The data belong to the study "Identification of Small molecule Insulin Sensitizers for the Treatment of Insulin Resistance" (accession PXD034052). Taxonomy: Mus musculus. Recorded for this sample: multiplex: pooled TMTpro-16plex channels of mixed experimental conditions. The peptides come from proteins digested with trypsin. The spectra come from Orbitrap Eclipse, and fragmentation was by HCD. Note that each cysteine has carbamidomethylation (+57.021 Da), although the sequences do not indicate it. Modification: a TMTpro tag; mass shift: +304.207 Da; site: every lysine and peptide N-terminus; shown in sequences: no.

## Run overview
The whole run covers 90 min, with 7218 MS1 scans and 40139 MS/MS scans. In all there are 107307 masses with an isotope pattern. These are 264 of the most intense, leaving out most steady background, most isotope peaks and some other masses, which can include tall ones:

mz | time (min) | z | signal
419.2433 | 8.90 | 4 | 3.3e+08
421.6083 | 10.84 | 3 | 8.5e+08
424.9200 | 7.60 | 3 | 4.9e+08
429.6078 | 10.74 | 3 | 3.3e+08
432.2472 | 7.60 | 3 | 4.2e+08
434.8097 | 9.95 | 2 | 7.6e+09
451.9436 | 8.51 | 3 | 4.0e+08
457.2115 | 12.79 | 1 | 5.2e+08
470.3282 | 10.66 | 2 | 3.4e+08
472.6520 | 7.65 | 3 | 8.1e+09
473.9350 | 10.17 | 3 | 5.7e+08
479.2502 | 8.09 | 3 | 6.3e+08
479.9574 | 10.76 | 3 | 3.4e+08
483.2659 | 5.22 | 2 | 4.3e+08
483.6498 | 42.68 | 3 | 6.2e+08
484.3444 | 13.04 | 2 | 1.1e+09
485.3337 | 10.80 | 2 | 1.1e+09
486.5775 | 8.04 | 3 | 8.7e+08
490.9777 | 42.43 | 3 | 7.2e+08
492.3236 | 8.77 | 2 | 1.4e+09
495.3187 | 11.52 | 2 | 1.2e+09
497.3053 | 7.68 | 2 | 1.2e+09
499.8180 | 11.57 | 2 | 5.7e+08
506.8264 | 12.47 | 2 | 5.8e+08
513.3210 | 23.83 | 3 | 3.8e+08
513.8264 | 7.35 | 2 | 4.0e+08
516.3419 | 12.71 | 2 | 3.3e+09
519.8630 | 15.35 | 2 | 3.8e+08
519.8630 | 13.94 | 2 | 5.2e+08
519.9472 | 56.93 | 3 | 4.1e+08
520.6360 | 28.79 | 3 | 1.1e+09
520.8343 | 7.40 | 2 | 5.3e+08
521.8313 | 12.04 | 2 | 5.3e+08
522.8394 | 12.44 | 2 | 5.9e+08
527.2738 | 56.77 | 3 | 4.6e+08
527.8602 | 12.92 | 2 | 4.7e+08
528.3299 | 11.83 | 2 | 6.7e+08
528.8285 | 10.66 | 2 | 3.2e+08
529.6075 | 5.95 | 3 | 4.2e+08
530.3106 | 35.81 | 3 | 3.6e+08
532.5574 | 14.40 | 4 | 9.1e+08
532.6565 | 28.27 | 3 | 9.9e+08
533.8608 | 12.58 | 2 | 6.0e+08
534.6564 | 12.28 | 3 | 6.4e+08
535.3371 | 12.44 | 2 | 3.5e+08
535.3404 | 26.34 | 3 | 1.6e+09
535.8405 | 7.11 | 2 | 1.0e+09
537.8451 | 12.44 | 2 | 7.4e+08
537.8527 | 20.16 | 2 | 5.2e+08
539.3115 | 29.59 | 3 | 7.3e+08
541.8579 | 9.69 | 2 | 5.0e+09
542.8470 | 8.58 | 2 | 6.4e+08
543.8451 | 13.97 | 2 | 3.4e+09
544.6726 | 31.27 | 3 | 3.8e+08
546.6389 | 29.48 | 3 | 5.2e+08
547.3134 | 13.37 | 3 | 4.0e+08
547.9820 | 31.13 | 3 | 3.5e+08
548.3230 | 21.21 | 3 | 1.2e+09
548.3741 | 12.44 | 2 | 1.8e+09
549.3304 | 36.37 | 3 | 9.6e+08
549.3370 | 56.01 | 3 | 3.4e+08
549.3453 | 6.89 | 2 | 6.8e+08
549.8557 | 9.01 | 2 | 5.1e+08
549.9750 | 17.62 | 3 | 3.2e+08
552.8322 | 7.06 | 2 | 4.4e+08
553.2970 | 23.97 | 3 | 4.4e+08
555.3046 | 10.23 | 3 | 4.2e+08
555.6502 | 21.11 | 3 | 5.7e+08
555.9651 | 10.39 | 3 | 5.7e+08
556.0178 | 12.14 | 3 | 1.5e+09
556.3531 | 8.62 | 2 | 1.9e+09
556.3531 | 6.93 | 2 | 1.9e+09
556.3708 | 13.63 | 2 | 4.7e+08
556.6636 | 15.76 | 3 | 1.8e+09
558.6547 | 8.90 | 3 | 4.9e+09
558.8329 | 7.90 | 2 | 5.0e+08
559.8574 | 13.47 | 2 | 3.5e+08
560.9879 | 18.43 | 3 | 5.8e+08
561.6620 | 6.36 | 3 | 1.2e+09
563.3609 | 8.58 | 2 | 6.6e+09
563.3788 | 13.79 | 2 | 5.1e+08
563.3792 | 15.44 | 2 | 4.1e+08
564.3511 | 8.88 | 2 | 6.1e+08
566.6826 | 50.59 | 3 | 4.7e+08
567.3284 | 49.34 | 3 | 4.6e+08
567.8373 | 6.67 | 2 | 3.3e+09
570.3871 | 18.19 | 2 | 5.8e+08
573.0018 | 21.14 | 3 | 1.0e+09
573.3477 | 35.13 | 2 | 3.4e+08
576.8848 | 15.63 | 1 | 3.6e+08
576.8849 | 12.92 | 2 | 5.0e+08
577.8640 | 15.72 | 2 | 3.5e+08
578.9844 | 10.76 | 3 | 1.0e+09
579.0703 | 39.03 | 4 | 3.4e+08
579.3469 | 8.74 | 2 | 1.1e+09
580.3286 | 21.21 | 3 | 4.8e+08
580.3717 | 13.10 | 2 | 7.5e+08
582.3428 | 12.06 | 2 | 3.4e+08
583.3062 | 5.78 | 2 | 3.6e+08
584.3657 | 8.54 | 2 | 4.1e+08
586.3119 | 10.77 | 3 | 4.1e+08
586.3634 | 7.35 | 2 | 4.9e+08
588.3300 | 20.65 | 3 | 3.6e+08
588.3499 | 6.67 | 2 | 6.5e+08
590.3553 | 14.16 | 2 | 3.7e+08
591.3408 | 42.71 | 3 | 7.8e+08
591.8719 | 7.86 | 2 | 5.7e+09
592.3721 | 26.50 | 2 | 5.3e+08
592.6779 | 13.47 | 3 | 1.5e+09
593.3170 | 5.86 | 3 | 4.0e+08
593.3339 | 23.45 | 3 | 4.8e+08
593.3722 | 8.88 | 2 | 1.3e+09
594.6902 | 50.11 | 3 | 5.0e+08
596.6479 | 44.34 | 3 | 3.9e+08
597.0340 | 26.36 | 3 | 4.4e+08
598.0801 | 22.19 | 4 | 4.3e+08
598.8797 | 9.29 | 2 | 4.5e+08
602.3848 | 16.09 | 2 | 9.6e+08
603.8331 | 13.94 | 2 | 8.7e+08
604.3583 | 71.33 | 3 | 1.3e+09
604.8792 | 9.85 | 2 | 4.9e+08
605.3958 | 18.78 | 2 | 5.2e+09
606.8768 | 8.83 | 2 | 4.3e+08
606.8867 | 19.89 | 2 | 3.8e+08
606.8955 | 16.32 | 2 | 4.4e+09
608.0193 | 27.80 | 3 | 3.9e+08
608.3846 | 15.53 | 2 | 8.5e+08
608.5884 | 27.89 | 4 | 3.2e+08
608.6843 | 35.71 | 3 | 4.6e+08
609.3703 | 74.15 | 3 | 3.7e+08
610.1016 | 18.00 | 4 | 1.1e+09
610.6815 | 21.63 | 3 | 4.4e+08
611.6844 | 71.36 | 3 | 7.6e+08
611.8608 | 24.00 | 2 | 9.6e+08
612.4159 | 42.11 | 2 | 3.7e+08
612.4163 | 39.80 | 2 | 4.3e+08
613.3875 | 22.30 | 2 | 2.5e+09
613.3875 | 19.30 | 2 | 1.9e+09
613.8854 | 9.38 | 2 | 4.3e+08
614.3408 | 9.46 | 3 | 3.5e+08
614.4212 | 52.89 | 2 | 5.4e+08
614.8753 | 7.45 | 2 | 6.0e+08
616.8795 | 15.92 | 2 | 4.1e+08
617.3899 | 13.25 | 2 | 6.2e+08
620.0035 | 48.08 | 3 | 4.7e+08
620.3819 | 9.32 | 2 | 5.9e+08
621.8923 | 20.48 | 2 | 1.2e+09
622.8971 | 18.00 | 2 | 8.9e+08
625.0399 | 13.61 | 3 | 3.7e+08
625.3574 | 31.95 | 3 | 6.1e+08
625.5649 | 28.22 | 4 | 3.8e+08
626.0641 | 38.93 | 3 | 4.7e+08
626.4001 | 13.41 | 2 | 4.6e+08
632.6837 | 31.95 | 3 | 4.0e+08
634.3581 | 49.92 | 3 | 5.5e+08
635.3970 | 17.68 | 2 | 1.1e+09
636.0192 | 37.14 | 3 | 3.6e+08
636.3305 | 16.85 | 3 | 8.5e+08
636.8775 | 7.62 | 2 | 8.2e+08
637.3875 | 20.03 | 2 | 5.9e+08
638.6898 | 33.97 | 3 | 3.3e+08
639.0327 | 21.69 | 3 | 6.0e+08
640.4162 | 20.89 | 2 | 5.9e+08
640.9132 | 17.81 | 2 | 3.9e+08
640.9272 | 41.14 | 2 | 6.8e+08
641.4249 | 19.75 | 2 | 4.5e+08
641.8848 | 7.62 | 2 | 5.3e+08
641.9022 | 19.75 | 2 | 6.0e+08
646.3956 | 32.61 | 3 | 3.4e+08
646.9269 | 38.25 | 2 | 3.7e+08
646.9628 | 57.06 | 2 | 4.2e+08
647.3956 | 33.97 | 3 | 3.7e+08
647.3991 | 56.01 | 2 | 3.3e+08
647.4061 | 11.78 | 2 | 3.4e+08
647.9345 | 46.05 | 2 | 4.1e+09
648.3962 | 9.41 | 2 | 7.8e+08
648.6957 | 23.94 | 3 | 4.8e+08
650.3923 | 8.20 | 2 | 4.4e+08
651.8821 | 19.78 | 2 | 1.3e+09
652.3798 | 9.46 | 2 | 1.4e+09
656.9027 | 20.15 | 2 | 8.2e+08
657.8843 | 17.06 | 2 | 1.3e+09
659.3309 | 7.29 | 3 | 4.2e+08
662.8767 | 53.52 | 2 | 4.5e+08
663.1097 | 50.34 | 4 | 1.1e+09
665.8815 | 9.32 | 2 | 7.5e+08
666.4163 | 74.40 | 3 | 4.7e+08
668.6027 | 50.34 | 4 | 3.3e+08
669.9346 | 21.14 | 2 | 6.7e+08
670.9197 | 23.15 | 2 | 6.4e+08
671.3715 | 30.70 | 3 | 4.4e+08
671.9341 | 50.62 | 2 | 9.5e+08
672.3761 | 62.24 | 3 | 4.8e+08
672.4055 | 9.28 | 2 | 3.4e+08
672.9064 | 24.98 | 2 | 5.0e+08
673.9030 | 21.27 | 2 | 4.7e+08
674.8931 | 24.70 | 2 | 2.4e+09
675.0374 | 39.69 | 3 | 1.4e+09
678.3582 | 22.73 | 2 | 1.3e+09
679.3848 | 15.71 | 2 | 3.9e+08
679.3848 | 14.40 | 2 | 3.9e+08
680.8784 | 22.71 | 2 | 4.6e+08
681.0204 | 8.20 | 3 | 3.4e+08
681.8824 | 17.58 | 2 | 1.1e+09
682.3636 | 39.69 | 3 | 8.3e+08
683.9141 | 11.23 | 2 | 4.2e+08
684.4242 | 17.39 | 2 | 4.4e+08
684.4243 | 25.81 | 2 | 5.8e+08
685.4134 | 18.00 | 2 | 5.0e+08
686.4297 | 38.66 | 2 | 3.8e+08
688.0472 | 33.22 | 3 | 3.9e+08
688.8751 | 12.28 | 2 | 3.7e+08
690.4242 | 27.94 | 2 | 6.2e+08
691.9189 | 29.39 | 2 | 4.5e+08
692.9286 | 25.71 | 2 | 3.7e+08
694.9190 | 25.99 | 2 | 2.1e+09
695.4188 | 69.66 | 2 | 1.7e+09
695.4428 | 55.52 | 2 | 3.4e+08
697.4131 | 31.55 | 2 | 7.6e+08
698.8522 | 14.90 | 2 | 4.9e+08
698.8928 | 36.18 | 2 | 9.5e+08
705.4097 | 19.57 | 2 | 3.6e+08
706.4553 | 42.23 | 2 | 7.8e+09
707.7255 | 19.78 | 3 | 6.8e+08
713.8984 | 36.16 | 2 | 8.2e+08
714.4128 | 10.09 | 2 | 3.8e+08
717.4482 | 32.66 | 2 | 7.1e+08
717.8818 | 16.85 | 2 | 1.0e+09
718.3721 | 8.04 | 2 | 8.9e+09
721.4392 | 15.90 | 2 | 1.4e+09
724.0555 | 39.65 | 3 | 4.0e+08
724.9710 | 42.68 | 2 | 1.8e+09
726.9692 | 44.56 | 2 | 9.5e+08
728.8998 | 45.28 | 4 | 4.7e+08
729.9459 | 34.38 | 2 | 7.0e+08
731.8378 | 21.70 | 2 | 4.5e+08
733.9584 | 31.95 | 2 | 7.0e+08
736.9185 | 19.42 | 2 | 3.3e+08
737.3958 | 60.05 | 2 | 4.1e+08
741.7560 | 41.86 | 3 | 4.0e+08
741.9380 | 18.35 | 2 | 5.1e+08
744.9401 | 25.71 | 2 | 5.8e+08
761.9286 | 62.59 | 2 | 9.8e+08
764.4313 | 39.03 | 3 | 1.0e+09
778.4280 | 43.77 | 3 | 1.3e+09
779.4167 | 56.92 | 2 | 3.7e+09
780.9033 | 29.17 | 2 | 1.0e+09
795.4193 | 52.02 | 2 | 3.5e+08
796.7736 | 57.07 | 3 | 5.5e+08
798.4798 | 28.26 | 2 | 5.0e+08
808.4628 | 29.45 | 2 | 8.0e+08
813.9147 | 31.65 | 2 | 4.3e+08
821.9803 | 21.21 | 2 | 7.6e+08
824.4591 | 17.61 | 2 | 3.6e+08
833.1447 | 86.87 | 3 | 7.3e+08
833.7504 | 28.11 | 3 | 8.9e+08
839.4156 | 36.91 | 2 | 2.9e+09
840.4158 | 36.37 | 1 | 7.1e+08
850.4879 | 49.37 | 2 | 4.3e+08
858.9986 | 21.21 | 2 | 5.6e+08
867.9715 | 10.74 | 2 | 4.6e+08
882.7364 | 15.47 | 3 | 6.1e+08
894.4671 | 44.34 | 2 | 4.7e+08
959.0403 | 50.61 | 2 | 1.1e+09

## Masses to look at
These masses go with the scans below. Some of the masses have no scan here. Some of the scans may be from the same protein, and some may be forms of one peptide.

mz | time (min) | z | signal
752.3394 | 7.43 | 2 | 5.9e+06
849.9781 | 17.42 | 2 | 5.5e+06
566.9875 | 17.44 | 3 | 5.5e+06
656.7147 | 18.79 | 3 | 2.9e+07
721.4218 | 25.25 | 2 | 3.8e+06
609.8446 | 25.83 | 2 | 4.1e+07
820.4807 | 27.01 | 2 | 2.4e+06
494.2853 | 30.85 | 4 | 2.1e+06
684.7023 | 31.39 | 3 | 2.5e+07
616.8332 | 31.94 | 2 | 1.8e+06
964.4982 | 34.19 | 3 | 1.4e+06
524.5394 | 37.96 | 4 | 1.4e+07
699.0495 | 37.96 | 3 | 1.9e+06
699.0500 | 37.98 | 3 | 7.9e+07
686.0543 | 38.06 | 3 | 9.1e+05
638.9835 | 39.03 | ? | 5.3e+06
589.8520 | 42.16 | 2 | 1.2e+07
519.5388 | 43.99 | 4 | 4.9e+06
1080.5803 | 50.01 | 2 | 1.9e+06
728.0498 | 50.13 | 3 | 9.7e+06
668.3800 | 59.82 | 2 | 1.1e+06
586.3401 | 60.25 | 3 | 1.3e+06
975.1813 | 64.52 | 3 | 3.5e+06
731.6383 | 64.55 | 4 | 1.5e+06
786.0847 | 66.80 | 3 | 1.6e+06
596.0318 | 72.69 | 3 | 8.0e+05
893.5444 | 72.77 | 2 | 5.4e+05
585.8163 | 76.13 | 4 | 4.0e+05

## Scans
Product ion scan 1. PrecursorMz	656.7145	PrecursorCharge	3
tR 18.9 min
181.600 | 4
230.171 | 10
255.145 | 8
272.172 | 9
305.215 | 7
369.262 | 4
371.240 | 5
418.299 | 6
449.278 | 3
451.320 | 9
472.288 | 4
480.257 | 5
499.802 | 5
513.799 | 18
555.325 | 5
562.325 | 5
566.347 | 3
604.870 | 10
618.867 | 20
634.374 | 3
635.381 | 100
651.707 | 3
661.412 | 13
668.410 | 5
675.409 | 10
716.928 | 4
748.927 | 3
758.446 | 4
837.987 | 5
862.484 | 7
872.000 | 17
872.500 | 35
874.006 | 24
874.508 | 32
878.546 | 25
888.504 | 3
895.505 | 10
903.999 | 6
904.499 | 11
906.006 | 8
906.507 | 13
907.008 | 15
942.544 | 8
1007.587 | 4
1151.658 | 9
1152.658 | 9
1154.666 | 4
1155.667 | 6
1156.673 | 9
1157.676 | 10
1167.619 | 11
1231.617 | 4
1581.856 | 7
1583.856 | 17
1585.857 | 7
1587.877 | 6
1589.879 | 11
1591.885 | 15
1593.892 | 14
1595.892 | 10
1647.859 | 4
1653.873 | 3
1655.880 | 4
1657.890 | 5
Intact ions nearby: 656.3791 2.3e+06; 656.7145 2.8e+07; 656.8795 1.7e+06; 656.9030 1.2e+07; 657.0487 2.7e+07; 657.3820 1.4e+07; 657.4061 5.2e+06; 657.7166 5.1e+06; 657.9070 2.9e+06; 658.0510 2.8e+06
Assignments:
255.145: y2-17
272.172: y2
305.215: intact tag
369.262: b1^2
371.240: y3
449.278: b2^2
472.288: y4
513.799: b3^2
555.325: y5-64
562.325: b4^2
618.867: b5^2
635.381: precursor-64^3
668.410: y6-64
675.409: b6^2
748.927: b7^2
878.546: y8-64
888.504: b10-18^2
942.544: y8
1007.587: y9-64
1167.619: y10-64
1231.617: y10
Assignment: KCEPIIM[Oxidation]TVPR (prob. 99%)
From: Coronin-1C (Coro1c, Q9WUM4) (or a close relative)

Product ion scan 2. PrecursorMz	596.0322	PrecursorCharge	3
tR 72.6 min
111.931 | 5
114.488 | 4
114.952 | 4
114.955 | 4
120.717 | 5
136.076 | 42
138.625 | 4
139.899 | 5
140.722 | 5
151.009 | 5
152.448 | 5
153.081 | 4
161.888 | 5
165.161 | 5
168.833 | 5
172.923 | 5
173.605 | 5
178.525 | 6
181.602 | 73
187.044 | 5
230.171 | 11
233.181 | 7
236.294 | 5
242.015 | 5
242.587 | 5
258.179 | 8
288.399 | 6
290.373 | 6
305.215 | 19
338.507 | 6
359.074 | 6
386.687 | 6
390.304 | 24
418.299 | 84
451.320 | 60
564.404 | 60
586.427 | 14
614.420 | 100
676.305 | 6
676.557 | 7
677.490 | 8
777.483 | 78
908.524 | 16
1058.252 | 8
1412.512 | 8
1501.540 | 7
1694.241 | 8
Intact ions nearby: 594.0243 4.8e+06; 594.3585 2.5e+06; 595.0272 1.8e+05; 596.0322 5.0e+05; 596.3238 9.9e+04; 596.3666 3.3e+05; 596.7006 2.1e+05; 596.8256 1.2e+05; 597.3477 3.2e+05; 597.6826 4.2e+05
Assignments:
136.076: immonium Y
305.215: intact tag
390.304: a1
418.299: b1
451.320: y1
564.404: y2
586.427: a3
614.420: b3
677.490: y3
777.483: b4
908.524: b5
Assignment: LPVYMNSLLK (prob. 99%)
From: SEC24 homolog D, COPII coat complex component (Sec24d, Q6NXL1)

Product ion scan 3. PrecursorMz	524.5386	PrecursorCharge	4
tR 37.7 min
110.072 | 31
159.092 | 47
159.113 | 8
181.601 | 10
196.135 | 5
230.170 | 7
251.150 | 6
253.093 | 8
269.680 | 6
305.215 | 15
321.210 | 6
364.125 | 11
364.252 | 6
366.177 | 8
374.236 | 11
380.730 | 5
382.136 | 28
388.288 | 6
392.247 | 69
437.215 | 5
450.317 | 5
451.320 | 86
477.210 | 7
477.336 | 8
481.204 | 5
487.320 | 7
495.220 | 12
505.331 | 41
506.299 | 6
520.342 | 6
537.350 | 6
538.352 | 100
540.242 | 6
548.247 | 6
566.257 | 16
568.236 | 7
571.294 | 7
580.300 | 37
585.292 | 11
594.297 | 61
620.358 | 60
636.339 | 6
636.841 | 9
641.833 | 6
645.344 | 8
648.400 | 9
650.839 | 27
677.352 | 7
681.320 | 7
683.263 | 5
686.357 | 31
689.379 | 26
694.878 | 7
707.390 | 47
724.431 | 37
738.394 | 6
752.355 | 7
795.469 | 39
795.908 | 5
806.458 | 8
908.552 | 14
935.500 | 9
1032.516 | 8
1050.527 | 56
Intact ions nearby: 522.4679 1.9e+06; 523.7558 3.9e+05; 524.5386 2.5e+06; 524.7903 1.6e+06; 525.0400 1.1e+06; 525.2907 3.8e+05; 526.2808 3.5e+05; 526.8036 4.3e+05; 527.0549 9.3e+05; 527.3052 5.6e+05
Assignments:
110.072: immonium H
159.092: immonium W
251.150: int(HL)
253.093: int(DH)
269.680: y2^2
305.215: intact tag
364.125: int(EDH-18)
364.252: a1
366.177: int(DHL)
382.136: int(EDH)
392.247: b1
437.215: int(DHLA)
451.320: y1
477.336: a2
481.204: int(VEDH)
487.320: b2-18
495.220: int(EDHL)
505.331: b2
520.342: y2-18
538.352: y2
585.292: b8-18^2
594.297: b8^2
620.358: b3
636.339: y8-18^2
636.841: y8-18^2 13C
641.833: b9-18^2
645.344: y8^2
650.839: b9^2
677.352: b10-18^2
686.357: b10^2
689.379: b4-18
694.878: y9^2
707.390: b4
724.431: y3
738.394: y10^2
795.469: y4
795.908: y11^2
806.458: b5
908.552: y5
935.500: b6
1032.516: b7-18
1050.527: b7
Assignment: SIDSVEDHLAWSK (prob. 99%)
From: Peroxiredoxin-6 (Prdx6, O08709)

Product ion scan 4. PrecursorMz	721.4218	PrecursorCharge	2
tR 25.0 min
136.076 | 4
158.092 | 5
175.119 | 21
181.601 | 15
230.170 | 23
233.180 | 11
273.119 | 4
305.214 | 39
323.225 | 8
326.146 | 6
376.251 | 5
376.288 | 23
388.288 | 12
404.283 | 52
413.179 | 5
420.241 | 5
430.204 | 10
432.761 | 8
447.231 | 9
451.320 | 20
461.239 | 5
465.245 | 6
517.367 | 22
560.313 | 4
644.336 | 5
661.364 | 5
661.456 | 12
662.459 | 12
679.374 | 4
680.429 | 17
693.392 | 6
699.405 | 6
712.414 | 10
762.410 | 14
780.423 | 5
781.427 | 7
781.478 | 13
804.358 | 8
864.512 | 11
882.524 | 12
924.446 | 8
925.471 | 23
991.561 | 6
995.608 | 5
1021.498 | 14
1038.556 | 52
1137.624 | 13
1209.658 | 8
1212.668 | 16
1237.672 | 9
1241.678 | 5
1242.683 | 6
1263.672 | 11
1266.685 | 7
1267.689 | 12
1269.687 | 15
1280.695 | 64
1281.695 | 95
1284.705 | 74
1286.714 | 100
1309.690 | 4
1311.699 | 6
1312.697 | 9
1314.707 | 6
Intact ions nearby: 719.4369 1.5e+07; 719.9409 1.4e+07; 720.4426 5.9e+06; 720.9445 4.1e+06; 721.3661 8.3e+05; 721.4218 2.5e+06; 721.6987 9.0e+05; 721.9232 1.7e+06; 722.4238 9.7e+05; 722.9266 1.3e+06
Assignments:
136.076: immonium Y
158.092: y1-17
175.119: y1
273.119: int(SGQ)
305.214: intact tag
376.288: a1
404.283: b1
430.204: y4-17
447.231: y4
517.367: b2
560.313: y5
644.336: y6-17
661.364: y6
680.429: b3
712.414: precursor-18^2
762.410: y7
781.478: b4
864.512: b5-18
882.524: b5
925.471: y8
995.608: b6
1038.556: y9
Assignment: VLYTTISGQR (prob. 99%)
From: SEC24 homolog D, COPII coat complex component (Sec24d, Q6NXL1)

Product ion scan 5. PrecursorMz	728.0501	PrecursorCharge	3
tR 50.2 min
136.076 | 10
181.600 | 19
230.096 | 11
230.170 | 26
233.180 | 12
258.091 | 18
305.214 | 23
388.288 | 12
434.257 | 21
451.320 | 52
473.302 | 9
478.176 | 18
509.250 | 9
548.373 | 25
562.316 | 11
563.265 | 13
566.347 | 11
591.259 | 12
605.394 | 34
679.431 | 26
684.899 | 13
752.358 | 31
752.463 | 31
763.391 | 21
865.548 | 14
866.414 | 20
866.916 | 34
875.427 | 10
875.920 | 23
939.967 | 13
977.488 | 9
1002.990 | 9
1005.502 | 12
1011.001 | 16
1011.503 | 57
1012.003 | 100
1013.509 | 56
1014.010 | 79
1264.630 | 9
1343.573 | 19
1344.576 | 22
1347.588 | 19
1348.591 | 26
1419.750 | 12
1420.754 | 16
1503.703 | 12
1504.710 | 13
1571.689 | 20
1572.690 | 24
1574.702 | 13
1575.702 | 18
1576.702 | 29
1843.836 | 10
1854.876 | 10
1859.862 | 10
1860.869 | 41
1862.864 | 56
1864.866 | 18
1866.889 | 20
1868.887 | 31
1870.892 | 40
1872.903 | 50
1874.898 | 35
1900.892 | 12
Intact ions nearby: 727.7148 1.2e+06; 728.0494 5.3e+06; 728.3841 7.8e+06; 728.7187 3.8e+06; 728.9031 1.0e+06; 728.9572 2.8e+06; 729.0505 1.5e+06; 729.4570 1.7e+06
Assignments:
136.076: immonium Y
305.214: intact tag
434.257: b1
451.320: y1
562.316: b2
566.347: y2
679.431: y3
763.391: b4
1005.502: b6-18
1419.750: y9
1420.754: y9 13C
1503.703: b10
1504.710: b10 13C
Assignment: EQSNPYMVLDIDK with a sodium ion in place of a proton (+21.982 Da) (unlocalised) (prob. 40%)
From: Rho-associated protein kinase 2 (Rock2, P70336), if the peptide is right

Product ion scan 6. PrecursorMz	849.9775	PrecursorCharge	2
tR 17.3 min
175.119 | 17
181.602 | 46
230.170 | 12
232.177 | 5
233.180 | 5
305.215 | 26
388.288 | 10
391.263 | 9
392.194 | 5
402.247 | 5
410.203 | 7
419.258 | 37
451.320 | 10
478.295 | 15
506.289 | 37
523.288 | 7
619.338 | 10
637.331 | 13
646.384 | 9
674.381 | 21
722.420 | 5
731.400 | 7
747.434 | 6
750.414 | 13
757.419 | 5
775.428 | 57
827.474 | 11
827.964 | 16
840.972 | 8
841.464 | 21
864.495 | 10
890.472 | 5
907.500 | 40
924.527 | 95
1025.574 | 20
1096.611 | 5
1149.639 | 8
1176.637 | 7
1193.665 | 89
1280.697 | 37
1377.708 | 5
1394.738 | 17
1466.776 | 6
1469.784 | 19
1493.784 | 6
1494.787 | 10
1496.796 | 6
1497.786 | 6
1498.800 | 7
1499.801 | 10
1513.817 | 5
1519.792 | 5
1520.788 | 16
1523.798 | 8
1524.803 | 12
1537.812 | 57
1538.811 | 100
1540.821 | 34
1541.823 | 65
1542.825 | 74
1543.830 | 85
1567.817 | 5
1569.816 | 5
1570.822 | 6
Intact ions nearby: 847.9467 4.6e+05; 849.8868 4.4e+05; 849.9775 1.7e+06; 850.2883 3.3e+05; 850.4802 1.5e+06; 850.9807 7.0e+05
Assignments:
175.119: y1
305.215: intact tag
391.263: a1
402.247: y3
410.203: int(TPPN)
419.258: b1
478.295: a2
506.289: b2
523.288: int(PPNTL)
637.331: int(PPNTLN)
646.384: a4
674.381: b4
747.434: a5
757.419: b5-18
775.428: b5
827.474: y7
840.972: precursor-18^2
841.464: precursor-17^2
907.500: y8-17
924.527: y8
1025.574: y9
1096.611: y10
1176.637: y11-17
1193.665: y11
1280.697: y12
Assignment: NSPATPPNTLNLR (prob. 99%)
From: Amyloid beta precursor protein binding family B member 2 (Apbb2, Q9DBR4)

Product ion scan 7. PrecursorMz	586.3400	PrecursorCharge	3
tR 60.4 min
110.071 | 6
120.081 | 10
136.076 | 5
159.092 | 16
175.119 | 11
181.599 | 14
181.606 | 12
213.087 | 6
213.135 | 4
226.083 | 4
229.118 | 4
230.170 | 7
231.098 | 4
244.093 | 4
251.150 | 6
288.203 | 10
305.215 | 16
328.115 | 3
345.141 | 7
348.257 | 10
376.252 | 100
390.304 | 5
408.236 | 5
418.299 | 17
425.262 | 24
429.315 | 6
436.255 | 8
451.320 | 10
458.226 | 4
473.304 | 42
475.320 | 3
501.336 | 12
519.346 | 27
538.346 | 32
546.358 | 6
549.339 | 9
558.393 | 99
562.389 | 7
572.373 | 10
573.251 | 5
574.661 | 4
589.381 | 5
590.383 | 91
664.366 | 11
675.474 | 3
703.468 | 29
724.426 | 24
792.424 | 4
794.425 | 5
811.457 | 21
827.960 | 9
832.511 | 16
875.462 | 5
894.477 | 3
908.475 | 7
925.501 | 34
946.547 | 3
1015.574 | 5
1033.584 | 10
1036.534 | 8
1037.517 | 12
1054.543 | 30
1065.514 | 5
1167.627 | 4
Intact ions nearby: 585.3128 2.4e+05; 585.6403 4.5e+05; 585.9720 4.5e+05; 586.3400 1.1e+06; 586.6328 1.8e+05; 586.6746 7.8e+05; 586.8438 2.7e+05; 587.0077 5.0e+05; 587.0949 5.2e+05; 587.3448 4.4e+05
Assignments:
110.071: immonium H
159.092: immonium W
175.119: y1
213.135: y3^2
226.083: int(EN-18)
244.093: int(EN)
251.150: int(IH)
288.203: y2
305.215: intact tag
390.304: a1
408.236: y3-17
418.299: b1
425.262: y3
501.336: b2-18
519.346: b2
538.346: y4
562.389: a3
572.373: b3-18
590.383: b3
675.474: a4
703.468: b4
724.426: y5
794.425: y6-17
811.457: y6
832.511: b5
908.475: y7-17
925.501: y7
946.547: b6
1015.574: b7-18
1033.584: b7
1036.534: y8-18
1037.517: y8-17
1054.543: y8
1167.627: y9
Assignment: LTAIENSWIHLR (prob. 99%)
From: RNA N(6)-adenosine-methyltransferase METTL16 (Mettl16, Q9CQG2)

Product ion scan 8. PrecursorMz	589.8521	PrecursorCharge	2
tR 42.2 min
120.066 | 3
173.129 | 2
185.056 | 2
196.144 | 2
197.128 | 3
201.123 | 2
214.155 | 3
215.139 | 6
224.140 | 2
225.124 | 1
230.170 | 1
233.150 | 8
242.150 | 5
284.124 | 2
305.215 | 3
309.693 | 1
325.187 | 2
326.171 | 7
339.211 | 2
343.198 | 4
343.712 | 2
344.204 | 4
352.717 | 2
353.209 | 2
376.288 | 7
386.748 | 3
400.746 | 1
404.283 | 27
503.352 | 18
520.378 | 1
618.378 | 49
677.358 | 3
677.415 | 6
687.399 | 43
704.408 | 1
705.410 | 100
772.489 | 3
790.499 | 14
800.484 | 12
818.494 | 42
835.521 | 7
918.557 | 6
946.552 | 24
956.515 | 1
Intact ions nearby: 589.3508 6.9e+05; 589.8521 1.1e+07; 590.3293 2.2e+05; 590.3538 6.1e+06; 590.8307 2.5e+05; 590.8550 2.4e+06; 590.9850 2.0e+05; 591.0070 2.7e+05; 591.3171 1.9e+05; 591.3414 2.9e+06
Assignments:
120.066: y1
173.129: int(SL-28)
201.123: int(SL)
214.155: int(LQ-28)
215.139: y2-18
233.150: y2
242.150: int(LQ)
305.215: intact tag
343.198: y3-18
376.288: a1
404.283: b1
503.352: b2
618.378: b3
677.415: a4
687.399: b4-18
705.410: b4
790.499: a5
800.484: b5-18
818.494: b5
918.557: a6
946.552: b6
Assignment: VVDSLQLT (prob. 99%)
From: Peroxiredoxin-6 (Prdx6, O08709)

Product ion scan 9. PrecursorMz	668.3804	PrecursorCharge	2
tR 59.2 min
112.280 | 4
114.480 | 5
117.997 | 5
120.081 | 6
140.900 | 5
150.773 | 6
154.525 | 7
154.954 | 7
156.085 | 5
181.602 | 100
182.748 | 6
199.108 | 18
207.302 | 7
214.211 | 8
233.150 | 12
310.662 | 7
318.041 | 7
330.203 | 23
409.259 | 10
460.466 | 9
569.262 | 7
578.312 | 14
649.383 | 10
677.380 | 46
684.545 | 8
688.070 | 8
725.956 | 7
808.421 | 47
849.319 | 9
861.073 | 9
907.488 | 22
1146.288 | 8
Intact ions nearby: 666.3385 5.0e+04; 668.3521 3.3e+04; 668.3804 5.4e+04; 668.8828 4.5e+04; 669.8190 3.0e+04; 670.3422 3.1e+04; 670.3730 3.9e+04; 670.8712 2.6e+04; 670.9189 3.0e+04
Assignments:
233.150: y2
330.203: y3
578.312: b3
649.383: a4
677.380: b4
808.421: b5
907.488: b6
Assignment: GESVMVVPTL (prob. 99%)
From: Peroxiredoxin-6 (Prdx6, O08709)

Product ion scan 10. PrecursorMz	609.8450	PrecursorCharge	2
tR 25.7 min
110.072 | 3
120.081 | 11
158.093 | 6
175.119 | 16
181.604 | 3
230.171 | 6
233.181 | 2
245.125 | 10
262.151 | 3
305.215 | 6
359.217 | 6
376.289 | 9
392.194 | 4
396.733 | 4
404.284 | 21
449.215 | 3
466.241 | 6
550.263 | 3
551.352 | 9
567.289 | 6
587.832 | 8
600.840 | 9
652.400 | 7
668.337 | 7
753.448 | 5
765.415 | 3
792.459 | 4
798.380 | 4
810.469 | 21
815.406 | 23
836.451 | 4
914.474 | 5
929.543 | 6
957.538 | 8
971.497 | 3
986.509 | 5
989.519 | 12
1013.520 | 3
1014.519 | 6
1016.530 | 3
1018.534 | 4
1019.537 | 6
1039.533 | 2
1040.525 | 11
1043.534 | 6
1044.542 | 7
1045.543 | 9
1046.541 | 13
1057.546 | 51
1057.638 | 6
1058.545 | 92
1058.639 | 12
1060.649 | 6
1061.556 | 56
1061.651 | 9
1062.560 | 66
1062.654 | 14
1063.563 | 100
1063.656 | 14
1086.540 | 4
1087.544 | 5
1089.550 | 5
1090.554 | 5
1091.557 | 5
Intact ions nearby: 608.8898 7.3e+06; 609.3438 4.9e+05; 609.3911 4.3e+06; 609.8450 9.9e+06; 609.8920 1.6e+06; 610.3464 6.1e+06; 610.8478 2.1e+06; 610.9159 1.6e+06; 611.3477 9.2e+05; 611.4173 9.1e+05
Assignments:
120.081: immonium F
158.093: y1-17
175.119: y1
245.125: y2-17
262.151: y2
305.215: intact tag
376.289: a1
392.194: y3-17
404.284: b1
449.215: y4-17
466.241: y4
550.263: y5-17
551.352: b2
567.289: y5
600.840: precursor-18^2
652.400: b3
668.337: y6
753.448: b4
792.459: b5-18
798.380: y7-17
810.469: b5
815.406: y7
929.543: a6
957.538: b6
Assignment: VFTTGFSR (prob. 99%)
From: Coronin-1C (Coro1c, Q9WUM4) (or a close relative)

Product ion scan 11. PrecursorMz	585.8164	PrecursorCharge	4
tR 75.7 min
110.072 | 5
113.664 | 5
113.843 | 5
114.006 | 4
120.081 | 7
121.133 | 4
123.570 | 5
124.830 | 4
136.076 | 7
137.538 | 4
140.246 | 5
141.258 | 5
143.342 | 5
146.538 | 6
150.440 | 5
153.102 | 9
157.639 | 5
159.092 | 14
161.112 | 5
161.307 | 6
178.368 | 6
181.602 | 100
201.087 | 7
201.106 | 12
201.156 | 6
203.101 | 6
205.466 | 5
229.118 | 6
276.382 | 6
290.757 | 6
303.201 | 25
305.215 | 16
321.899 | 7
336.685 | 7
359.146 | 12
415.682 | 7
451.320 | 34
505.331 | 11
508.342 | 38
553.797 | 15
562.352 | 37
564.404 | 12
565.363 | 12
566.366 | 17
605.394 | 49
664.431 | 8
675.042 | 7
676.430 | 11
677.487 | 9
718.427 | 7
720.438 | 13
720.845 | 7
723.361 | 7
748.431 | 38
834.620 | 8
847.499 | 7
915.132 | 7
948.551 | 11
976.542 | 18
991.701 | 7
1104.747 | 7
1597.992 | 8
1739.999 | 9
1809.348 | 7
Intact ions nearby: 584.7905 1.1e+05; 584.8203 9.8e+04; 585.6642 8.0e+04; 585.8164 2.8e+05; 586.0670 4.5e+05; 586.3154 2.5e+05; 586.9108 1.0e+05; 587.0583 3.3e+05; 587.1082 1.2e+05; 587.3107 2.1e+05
Assignments:
159.092: immonium W
303.201: y3^2
305.215: intact tag
451.320: y1
505.331: b2
508.342: y2
562.352: b3
605.394: y3
676.430: y4
720.438: a4
748.431: b4
847.499: b5
948.551: a6
976.542: b6
Assignment: SLGWVEMAEEDLAPGK (prob. 99%)
From: Amyloid beta precursor protein binding family B member 2 (Apbb2, Q9DBR4)

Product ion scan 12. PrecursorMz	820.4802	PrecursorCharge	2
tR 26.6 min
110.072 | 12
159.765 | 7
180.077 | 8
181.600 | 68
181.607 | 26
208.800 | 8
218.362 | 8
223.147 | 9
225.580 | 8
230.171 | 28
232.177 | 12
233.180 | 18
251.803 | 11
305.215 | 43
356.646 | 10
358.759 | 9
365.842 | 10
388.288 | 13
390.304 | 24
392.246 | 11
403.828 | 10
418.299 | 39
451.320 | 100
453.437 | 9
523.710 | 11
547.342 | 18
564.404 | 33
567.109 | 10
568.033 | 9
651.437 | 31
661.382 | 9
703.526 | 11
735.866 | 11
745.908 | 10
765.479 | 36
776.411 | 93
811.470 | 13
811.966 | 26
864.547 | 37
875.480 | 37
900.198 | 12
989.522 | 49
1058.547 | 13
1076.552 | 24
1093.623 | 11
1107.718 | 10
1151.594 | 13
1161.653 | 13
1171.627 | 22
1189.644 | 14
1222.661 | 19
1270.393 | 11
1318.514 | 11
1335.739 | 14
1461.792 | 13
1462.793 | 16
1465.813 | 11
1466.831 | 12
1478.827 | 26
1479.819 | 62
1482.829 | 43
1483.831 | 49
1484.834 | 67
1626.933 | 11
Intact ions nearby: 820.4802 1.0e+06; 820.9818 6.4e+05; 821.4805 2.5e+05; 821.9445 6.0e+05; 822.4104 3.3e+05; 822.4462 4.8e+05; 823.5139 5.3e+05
Assignments:
305.215: intact tag
390.304: a1
418.299: b1
451.320: y1
547.342: b2
564.404: y2
651.437: y3
661.382: b3
765.479: y4
776.411: b4
811.470: precursor-18^2
811.966: precursor-17^2
864.547: y5
875.480: b5
989.522: b6
1058.547: b7-18
1076.552: b7
1093.623: y7
1171.627: b8-18
1189.644: b8
1222.661: y8
Assignment: LENDVNSLK (prob. 99%)
From: Rho-associated protein kinase 2 (Rock2, P70336)

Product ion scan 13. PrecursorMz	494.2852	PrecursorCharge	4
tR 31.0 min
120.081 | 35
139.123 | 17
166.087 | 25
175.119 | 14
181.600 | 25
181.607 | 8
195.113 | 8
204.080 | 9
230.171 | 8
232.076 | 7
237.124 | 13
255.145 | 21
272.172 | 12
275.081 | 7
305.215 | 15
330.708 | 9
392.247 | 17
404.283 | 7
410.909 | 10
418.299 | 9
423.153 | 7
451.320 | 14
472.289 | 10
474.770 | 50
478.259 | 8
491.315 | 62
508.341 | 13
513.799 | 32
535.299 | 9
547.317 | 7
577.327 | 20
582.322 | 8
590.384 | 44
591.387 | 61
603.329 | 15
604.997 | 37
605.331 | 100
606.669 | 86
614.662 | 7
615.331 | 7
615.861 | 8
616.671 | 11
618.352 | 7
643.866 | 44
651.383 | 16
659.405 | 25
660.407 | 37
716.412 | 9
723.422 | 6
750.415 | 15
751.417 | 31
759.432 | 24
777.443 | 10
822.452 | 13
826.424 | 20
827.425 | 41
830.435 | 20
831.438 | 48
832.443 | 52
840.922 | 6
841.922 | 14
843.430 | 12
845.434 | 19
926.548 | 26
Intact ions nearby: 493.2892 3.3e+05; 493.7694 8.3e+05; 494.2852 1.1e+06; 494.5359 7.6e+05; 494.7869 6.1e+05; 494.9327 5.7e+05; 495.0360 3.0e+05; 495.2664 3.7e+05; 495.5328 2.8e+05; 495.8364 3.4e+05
Assignments:
175.119: y1
255.145: y2-17
272.172: y2
305.215: intact tag
472.289: y4
603.329: y5
716.412: y6
926.548: y8
Assignment: KCEPIIMTVPR and a sodium ion in place of a proton (+21.982 Da), position not fixed by the fragments (prob. 40%)
From: Coronin-1C (Coro1c, Q9WUM4) (or a close relative), if the peptide is right

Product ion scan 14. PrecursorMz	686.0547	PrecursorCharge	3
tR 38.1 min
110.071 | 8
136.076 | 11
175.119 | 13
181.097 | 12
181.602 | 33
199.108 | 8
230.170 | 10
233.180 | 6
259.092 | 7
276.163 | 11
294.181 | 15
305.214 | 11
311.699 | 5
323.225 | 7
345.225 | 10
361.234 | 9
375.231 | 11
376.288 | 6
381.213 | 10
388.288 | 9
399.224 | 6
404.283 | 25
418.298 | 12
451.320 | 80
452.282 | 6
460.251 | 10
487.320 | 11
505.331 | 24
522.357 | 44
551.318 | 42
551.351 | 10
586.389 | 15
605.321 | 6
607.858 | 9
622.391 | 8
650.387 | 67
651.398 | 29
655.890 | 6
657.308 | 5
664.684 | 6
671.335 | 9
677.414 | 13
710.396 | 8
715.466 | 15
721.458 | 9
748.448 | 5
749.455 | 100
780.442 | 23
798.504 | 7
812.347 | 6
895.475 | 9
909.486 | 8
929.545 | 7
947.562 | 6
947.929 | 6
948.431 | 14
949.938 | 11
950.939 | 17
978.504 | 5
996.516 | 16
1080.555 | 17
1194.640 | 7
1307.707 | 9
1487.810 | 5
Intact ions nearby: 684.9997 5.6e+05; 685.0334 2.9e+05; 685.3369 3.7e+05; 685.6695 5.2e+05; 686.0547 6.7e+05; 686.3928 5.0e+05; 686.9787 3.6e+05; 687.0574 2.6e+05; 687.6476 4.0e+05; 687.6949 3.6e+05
Assignments:
181.097: int(PT-18)
199.108: int(PT)
259.092: int(EE)
305.214: intact tag
376.288: a1
399.224: int(PTLS)
404.283: b1
451.320: y1
487.320: b2-64
505.331: y2-17
522.357: y2
551.318: b2
586.389: b3-64
622.391: a3
650.387: b3
651.398: y3
657.308: int(PTLSEE)
721.458: a4
749.455: b4
780.442: y4
909.486: y5
929.545: b6-18
947.562: b6
978.504: y6-18
996.516: y6
1307.707: y9
Assignment: VM[Oxidation]VVPTLSEEEAK (prob. 99%)
From: Peroxiredoxin-6 (Prdx6, O08709)

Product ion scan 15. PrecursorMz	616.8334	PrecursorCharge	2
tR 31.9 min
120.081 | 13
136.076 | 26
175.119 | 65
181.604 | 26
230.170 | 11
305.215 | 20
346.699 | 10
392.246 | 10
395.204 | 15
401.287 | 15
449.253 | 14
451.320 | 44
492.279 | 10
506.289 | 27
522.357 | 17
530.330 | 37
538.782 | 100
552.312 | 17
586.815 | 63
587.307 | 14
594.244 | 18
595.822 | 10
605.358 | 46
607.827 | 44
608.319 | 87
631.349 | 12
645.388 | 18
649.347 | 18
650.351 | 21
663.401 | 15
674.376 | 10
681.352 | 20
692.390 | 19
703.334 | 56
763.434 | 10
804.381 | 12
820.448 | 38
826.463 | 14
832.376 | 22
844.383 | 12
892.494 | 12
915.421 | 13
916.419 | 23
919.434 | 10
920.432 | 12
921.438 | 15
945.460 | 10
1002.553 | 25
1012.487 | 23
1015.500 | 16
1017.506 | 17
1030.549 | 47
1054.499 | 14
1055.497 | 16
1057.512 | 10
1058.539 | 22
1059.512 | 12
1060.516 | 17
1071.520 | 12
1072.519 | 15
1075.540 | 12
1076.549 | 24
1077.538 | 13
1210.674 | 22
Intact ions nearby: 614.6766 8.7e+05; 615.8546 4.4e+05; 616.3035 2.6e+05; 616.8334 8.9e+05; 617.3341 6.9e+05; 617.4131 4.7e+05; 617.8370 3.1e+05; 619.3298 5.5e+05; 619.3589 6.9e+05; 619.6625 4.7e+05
Assignments:
120.081: immonium F
175.119: y1
305.215: intact tag
401.287: y3
530.330: y4
607.827: precursor-18^2
608.319: precursor-17^2
703.334: b3
804.381: a4
832.376: b4
945.460: b5
1030.549: a6
1058.539: b6
Assignment: NFDEILR plus a sodium ion in place of a proton (+21.982 Da), site not determined (prob. 90%)
From: Peroxiredoxin-6 (Prdx6, O08709)

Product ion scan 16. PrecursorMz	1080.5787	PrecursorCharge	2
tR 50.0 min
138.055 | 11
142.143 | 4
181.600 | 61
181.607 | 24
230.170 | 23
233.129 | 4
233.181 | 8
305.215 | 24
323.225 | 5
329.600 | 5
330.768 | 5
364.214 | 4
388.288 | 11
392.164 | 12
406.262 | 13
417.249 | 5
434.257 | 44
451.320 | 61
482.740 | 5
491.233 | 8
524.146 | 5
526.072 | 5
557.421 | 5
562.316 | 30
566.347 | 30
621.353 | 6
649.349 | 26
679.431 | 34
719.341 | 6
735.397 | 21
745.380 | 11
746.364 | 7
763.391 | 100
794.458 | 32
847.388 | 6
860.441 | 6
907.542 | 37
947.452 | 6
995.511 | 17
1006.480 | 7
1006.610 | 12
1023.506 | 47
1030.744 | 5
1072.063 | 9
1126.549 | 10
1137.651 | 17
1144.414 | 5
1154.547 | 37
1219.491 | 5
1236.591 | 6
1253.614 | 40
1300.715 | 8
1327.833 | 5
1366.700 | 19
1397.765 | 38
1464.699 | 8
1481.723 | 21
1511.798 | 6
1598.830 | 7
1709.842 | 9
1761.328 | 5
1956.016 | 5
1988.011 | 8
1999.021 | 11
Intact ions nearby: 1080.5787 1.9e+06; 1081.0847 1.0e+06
Assignments:
305.215: intact tag
392.164: int(PYM)
406.262: a1
434.257: b1
451.320: y1
491.233: int(PYMV)
562.316: b2
566.347: y2
621.353: a3
649.349: b3
679.431: y3
719.341: int(PYMVLD)
735.397: a4
745.380: b4-18
746.364: b4-17
763.391: b4
794.458: y4
860.441: b5
907.542: y5
995.511: a6
1006.480: b6-17
1006.610: y6
1023.506: b6
1072.063: precursor-17^2
1126.549: a7
1137.651: y7
1154.547: b7
1236.591: b8-17
1253.614: b8
1300.715: y8
1366.700: b9
1397.765: y9
1464.699: b10-17
1481.723: b10
1511.798: y10
1598.830: y11
1709.842: b12
Assignment: EQSNPYMVLDIDK (prob. 99%)
From: Rho-associated protein kinase 2 (Rock2, P70336)

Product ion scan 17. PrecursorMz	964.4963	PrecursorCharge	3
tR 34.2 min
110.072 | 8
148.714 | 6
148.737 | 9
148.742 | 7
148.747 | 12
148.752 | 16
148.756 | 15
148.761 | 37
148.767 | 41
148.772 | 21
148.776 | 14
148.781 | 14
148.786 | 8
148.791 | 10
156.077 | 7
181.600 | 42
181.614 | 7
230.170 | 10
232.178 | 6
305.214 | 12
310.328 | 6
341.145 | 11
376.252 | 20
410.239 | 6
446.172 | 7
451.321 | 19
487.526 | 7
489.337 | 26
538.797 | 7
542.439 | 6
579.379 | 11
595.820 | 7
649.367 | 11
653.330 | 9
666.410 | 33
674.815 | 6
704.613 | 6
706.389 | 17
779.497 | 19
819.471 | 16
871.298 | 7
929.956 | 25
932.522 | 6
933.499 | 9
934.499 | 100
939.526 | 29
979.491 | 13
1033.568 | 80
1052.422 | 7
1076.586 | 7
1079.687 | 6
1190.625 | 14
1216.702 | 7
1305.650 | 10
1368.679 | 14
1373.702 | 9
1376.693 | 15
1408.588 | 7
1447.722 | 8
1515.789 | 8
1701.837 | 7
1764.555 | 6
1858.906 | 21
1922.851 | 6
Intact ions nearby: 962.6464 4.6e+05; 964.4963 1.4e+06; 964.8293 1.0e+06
Assignments:
110.072: immonium H
305.214: intact tag
341.145: int(PGGE)
376.252: b1
446.172: int(CGLD)
451.321: y1
489.337: b2
538.797: y6^2
579.379: y2
595.820: y8^2
649.367: b3
653.330: y9^2
666.410: y3
706.389: b4
779.497: y4
819.471: b5
929.956: y16^2
934.499: b6
939.526: y5
979.491: y17^2
1033.568: b7
1076.586: y6
1190.625: y8
1305.650: y9
1373.702: b11
1376.693: y10
1447.722: y11
1515.789: b13
1701.837: b15
1858.906: y16
Assignment: ALCGLDVPGGEAAADGGHCLSQK (prob. 99%)
From: RNA N(6)-adenosine-methyltransferase METTL16 (Mettl16, Q9CQG2)

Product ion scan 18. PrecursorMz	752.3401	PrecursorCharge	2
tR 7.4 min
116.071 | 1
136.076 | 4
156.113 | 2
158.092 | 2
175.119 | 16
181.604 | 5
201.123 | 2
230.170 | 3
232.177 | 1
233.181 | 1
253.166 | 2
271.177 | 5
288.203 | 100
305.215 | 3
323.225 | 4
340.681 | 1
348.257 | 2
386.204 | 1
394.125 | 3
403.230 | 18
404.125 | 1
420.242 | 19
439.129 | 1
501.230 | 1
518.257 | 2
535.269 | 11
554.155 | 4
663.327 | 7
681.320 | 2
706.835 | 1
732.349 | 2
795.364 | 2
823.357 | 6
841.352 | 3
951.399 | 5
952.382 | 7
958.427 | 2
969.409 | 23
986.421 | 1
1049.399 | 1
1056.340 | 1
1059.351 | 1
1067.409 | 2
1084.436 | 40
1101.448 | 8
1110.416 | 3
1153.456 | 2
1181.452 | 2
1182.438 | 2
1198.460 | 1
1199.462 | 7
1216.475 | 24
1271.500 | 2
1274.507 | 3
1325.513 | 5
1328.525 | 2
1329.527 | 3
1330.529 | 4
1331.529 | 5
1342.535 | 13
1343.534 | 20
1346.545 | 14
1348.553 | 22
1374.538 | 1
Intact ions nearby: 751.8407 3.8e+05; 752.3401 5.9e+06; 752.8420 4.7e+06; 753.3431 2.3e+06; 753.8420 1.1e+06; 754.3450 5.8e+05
Assignments:
136.076: immonium Y
158.092: y1-17
175.119: y1
271.177: y2-17
288.203: y2
305.215: intact tag
386.204: y3-17
394.125: int(YDD)
403.230: y3
404.125: int(DQC)
420.242: b1
439.129: int(CYD)
501.230: y4-17
518.257: y4
535.269: b2
554.155: int(CYDD)
663.327: b3
681.320: y5
795.364: a4
823.357: b4
841.352: y6
951.399: y7-18
952.382: y7-17
958.427: a5
969.409: y7
986.421: b5
1067.409: y8-17
1084.436: y8
1101.448: b6
1198.460: b7-18
1216.475: b7
Assignment: N[Deamidated]DQCYDDIR (prob. 99%)
From: Coronin-1C (Coro1c, Q9WUM4)

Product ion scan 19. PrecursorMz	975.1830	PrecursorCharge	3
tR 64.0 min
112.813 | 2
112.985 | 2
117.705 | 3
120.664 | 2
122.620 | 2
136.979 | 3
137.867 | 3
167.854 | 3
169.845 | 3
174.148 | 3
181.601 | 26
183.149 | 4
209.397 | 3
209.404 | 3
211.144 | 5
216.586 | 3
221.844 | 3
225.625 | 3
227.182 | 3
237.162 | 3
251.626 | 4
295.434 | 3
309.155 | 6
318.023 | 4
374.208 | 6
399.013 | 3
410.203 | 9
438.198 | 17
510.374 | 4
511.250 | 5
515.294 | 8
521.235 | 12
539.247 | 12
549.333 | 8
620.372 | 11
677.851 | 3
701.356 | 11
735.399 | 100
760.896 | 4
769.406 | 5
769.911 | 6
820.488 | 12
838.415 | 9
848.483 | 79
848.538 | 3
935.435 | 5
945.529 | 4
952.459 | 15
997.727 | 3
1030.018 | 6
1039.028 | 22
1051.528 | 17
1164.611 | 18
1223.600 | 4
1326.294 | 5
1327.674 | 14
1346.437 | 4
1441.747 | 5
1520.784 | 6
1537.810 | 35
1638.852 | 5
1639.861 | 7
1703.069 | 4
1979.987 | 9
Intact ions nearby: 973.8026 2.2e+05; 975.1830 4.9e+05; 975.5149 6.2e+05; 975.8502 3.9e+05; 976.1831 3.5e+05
Assignments:
183.149: int(IP-28)
211.144: int(IP)
309.155: int(PPN)
374.208: int(PLY)
438.198: int(PPNE)
515.294: y5
539.247: int(PPNET)
549.333: b2
620.372: b3
701.356: y7
735.399: b4
760.896: y14-17^2
769.406: y14^2
769.911: y14^2 13C
820.488: a5
838.415: y8
848.483: b5
935.435: y9-17
945.529: b6
952.459: y9
1030.018: y19-17^2
1051.528: y10
1164.611: y11
1327.674: y12
1520.784: y14-17
1537.810: y14
1638.852: y15
1639.861: y15 13C
Assignment: PFADIPPNETPLYLVNHGESGPVR (prob. 99%)
From: SEC24 homolog D, COPII coat complex component (Sec24d, Q6NXL1)

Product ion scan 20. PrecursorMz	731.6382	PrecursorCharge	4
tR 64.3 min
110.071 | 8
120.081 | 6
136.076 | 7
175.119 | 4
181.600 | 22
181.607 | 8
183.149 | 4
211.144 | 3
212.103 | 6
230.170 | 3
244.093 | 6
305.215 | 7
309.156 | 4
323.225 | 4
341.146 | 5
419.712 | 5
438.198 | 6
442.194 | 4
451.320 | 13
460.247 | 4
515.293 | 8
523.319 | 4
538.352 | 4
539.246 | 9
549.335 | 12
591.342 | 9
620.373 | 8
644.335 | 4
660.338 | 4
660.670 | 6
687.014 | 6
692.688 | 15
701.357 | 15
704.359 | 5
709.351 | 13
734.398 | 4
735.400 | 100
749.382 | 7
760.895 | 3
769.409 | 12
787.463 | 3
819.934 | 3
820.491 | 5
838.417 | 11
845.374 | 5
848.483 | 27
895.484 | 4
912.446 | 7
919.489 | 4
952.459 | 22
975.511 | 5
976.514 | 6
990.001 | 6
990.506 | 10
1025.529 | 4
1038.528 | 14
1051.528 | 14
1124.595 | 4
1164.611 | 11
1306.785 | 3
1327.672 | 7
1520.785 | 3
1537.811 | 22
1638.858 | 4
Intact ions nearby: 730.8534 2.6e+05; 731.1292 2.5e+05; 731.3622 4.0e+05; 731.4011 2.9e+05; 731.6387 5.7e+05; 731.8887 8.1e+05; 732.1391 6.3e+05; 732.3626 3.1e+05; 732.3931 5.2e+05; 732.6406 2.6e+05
Same neutral mass as scan 19, at another charge and at about the same time. Shared peaks include scan 19's y8, y9, y10, y11, y12, y14, y14^2 and y15.
Assignments:
110.071: immonium H
120.081: immonium F
136.076: immonium Y
175.119: y1
183.149: int(IP-28)
211.144: int(IP)
212.103: int(PN)
244.093: int(NE)
305.215: intact tag
309.156: int(PPN)
341.146: int(PNE)
419.712: y8^2
438.198: int(PPNE)
442.194: int(PNET)
515.293: y5
539.246: int(PPNET)
549.335: b2
620.373: b3
644.335: y6
660.338: y18^3
660.670: y18^3 13C
692.688: y19^3
701.357: y7
735.400: b4
760.895: y14-17^2
769.409: y14^2
819.934: y15^2
820.491: a5
838.417: y8
848.483: b5
952.459: y9
990.001: y18^2
990.506: y18^2 13C
1038.528: y19^2
1051.528: y10
1164.611: y11
1327.672: y12
1520.785: y14-17
1537.811: y14
1638.858: y15
Assignment: PFADIPPNETPLYLVNHGESGPVR (prob. 99%)
From: SEC24 homolog D, COPII coat complex component (Sec24d, Q6NXL1)

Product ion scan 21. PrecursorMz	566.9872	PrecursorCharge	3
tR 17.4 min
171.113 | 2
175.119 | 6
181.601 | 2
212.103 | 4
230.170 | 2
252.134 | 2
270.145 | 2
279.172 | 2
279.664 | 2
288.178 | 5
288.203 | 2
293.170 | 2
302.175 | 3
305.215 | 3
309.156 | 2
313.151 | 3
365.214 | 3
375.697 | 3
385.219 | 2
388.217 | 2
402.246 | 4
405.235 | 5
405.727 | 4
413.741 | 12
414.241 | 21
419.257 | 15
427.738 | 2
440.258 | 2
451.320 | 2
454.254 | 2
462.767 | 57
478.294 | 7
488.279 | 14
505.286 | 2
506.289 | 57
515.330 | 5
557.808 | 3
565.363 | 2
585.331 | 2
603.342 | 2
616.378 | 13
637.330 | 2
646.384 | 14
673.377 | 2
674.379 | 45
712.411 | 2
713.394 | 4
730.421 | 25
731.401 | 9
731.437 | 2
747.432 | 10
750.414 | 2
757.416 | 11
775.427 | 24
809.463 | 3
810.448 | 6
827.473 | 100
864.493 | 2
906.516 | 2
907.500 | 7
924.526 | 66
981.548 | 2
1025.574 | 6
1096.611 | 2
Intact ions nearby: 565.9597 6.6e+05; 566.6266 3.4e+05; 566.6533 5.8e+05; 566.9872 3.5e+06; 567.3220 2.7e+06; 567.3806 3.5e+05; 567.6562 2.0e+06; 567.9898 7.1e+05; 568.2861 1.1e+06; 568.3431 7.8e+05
Same neutral mass as scan 6, at another charge and at about the same time. The peaks in common include scan 6's b4, b5, y1, y3, y7, y8, y9 and y10.
Assignments:
175.119: y1
212.103: int(PN)
252.134: int(PAT-18)
270.145: int(PAT)
288.203: y2
305.215: intact tag
309.156: int(PPN)
313.151: int(PNT)
385.219: y3-17
402.246: y3
405.235: y7-18^2
405.727: y7-17^2
414.241: y7^2
419.257: b1
454.254: y8-17^2
462.767: y8^2
478.294: a2
488.279: b2-18
506.289: b2
515.330: y4
585.331: b3-18
603.342: b3
616.378: y5
637.330: int(PPNTLN)
646.384: a4
674.379: b4
712.411: y6-18
713.394: y6-17
730.421: y6
747.432: a5
757.416: b5-18
775.427: b5
809.463: y7-18
810.448: y7-17
827.473: y7
906.516: y8-18
907.500: y8-17
924.526: y8
1025.574: y9
1096.611: y10
Assignment: NSPATPPNTLNLR (prob. 99%)
From: Amyloid beta precursor protein binding family B member 2 (Apbb2, Q9DBR4)

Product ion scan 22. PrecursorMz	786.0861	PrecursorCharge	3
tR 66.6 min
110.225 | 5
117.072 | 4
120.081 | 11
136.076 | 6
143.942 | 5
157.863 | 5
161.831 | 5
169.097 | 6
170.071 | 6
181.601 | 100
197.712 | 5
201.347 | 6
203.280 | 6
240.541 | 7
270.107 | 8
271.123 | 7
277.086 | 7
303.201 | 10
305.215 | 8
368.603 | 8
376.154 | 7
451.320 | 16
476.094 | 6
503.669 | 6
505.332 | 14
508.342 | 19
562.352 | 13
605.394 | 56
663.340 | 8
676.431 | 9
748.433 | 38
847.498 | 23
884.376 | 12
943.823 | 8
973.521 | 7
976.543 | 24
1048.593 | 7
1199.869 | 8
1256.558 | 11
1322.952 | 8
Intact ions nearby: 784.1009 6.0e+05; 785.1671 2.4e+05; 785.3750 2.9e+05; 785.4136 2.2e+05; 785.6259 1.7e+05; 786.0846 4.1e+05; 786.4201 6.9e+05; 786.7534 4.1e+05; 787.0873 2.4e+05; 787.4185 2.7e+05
Against scan 11, this peptide measures about 16.00 Da heavier. The peaks in common include that scan's b4, b5, b6, y1, y2, y3, y3^2 and y4.
Assignments:
169.097: int(AP)
277.086: int(EM[Oxidation])
303.201: y3^2
305.215: intact tag
376.154: int(VEM[Oxidation])
451.320: y1
505.332: b2
508.342: y2
562.352: b3
605.394: y3
676.431: y4
748.433: b4
847.498: b5
976.543: b6
Assignment: SLGWVEM[Oxidation]AEEDLAPGK (prob. 99%)
From: Amyloid beta precursor protein binding family B member 2 (Apbb2, Q9DBR4)

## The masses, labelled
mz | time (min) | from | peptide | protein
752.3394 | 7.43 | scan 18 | N[Deamidated]DQCYDDIR | Coro1c
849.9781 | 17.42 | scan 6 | NSPATPPNTLNLR | Apbb2
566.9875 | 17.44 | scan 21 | NSPATPPNTLNLR | Apbb2
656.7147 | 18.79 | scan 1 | KCEPIIM[Oxidation]TVPR | Coro1c (or a close relative)
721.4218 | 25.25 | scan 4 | VLYTTISGQR | Sec24d
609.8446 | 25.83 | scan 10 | VFTTGFSR | Coro1c (or a close relative)
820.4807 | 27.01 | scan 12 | LENDVNSLK | Rock2
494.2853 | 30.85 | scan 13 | KCEPIIMTVPR, carrying a sodium ion in place of a proton (+21.982 Da) at an undetermined site (only a guess) | Coro1c (or a close relative), if the peptide is right
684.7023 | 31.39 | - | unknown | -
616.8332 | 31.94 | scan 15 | NFDEILR + a sodium ion in place of a proton (+21.982 Da) (site open) | Prdx6
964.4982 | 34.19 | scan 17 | ALCGLDVPGGEAAADGGHCLSQK | Mettl16
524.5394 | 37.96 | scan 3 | SIDSVEDHLAWSK | Prdx6
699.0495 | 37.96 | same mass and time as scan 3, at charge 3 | SIDSVEDHLAWSK | Prdx6
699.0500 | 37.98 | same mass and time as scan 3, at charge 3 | SIDSVEDHLAWSK | Prdx6
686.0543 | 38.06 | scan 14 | VM[Oxidation]VVPTLSEEEAK | Prdx6
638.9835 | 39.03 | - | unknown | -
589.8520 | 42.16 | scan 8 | VVDSLQLT | Prdx6
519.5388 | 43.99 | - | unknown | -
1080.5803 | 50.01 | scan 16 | EQSNPYMVLDIDK | Rock2
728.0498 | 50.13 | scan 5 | EQSNPYMVLDIDK + a sodium ion in place of a proton (+21.982 Da) (site open) (only a guess) | Rock2, if the peptide is right
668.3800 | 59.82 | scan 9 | GESVMVVPTL | Prdx6
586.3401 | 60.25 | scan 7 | LTAIENSWIHLR | Mettl16
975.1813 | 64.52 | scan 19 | PFADIPPNETPLYLVNHGESGPVR | Sec24d
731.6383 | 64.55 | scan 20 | PFADIPPNETPLYLVNHGESGPVR | Sec24d
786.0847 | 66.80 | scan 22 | SLGWVEM[Oxidation]AEEDLAPGK | Apbb2
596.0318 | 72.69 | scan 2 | LPVYMNSLLK | Sec24d
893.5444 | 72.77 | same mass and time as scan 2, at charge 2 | LPVYMNSLLK | Sec24d
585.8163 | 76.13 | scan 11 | SLGWVEMAEEDLAPGK | Apbb2

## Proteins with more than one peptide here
- Scans 1, 10 and 18: 3 peptides of Coronin-1C (Coro1c, Q9WUM4). These scans cover residues 20-28, 232-239 and 342-352 of its 474 residues. 2 of the peptides could also come from a close relative. Scan 13 may belong here too.
- Scans 2, 4, 19 and 20: 3 peptides of SEC24 homolog D, COPII coat complex component (Sec24d, Q6NXL1). These scans cover residues 339-362, 749-758 and 842-851 of its 1032 residues.
- Scans 3, 8, 9, 14 and 15: 5 peptides of Peroxiredoxin-6 (Prdx6, O08709). These scans cover residues 72-84, 156-170 and 184-199 of its 224 residues.
- Scans 6, 11, 21 and 22: 2 peptides of Amyloid beta precursor protein binding family B member 2 (Apbb2, Q9DBR4). These scans cover residues 30-42 and 423-438 of its 760 residues.
- Scans 7 and 17: 2 peptides of RNA N(6)-adenosine-methyltransferase METTL16 (Mettl16, Q9CQG2). These scans cover residues 371-382 and 430-452 of its 553 residues.
- Scans 12 and 16: 2 peptides of Rho-associated protein kinase 2 (Rock2, P70336). These scans cover residues 529-537 and 1192-1204 of its 1388 residues. Scan 5 may belong here too.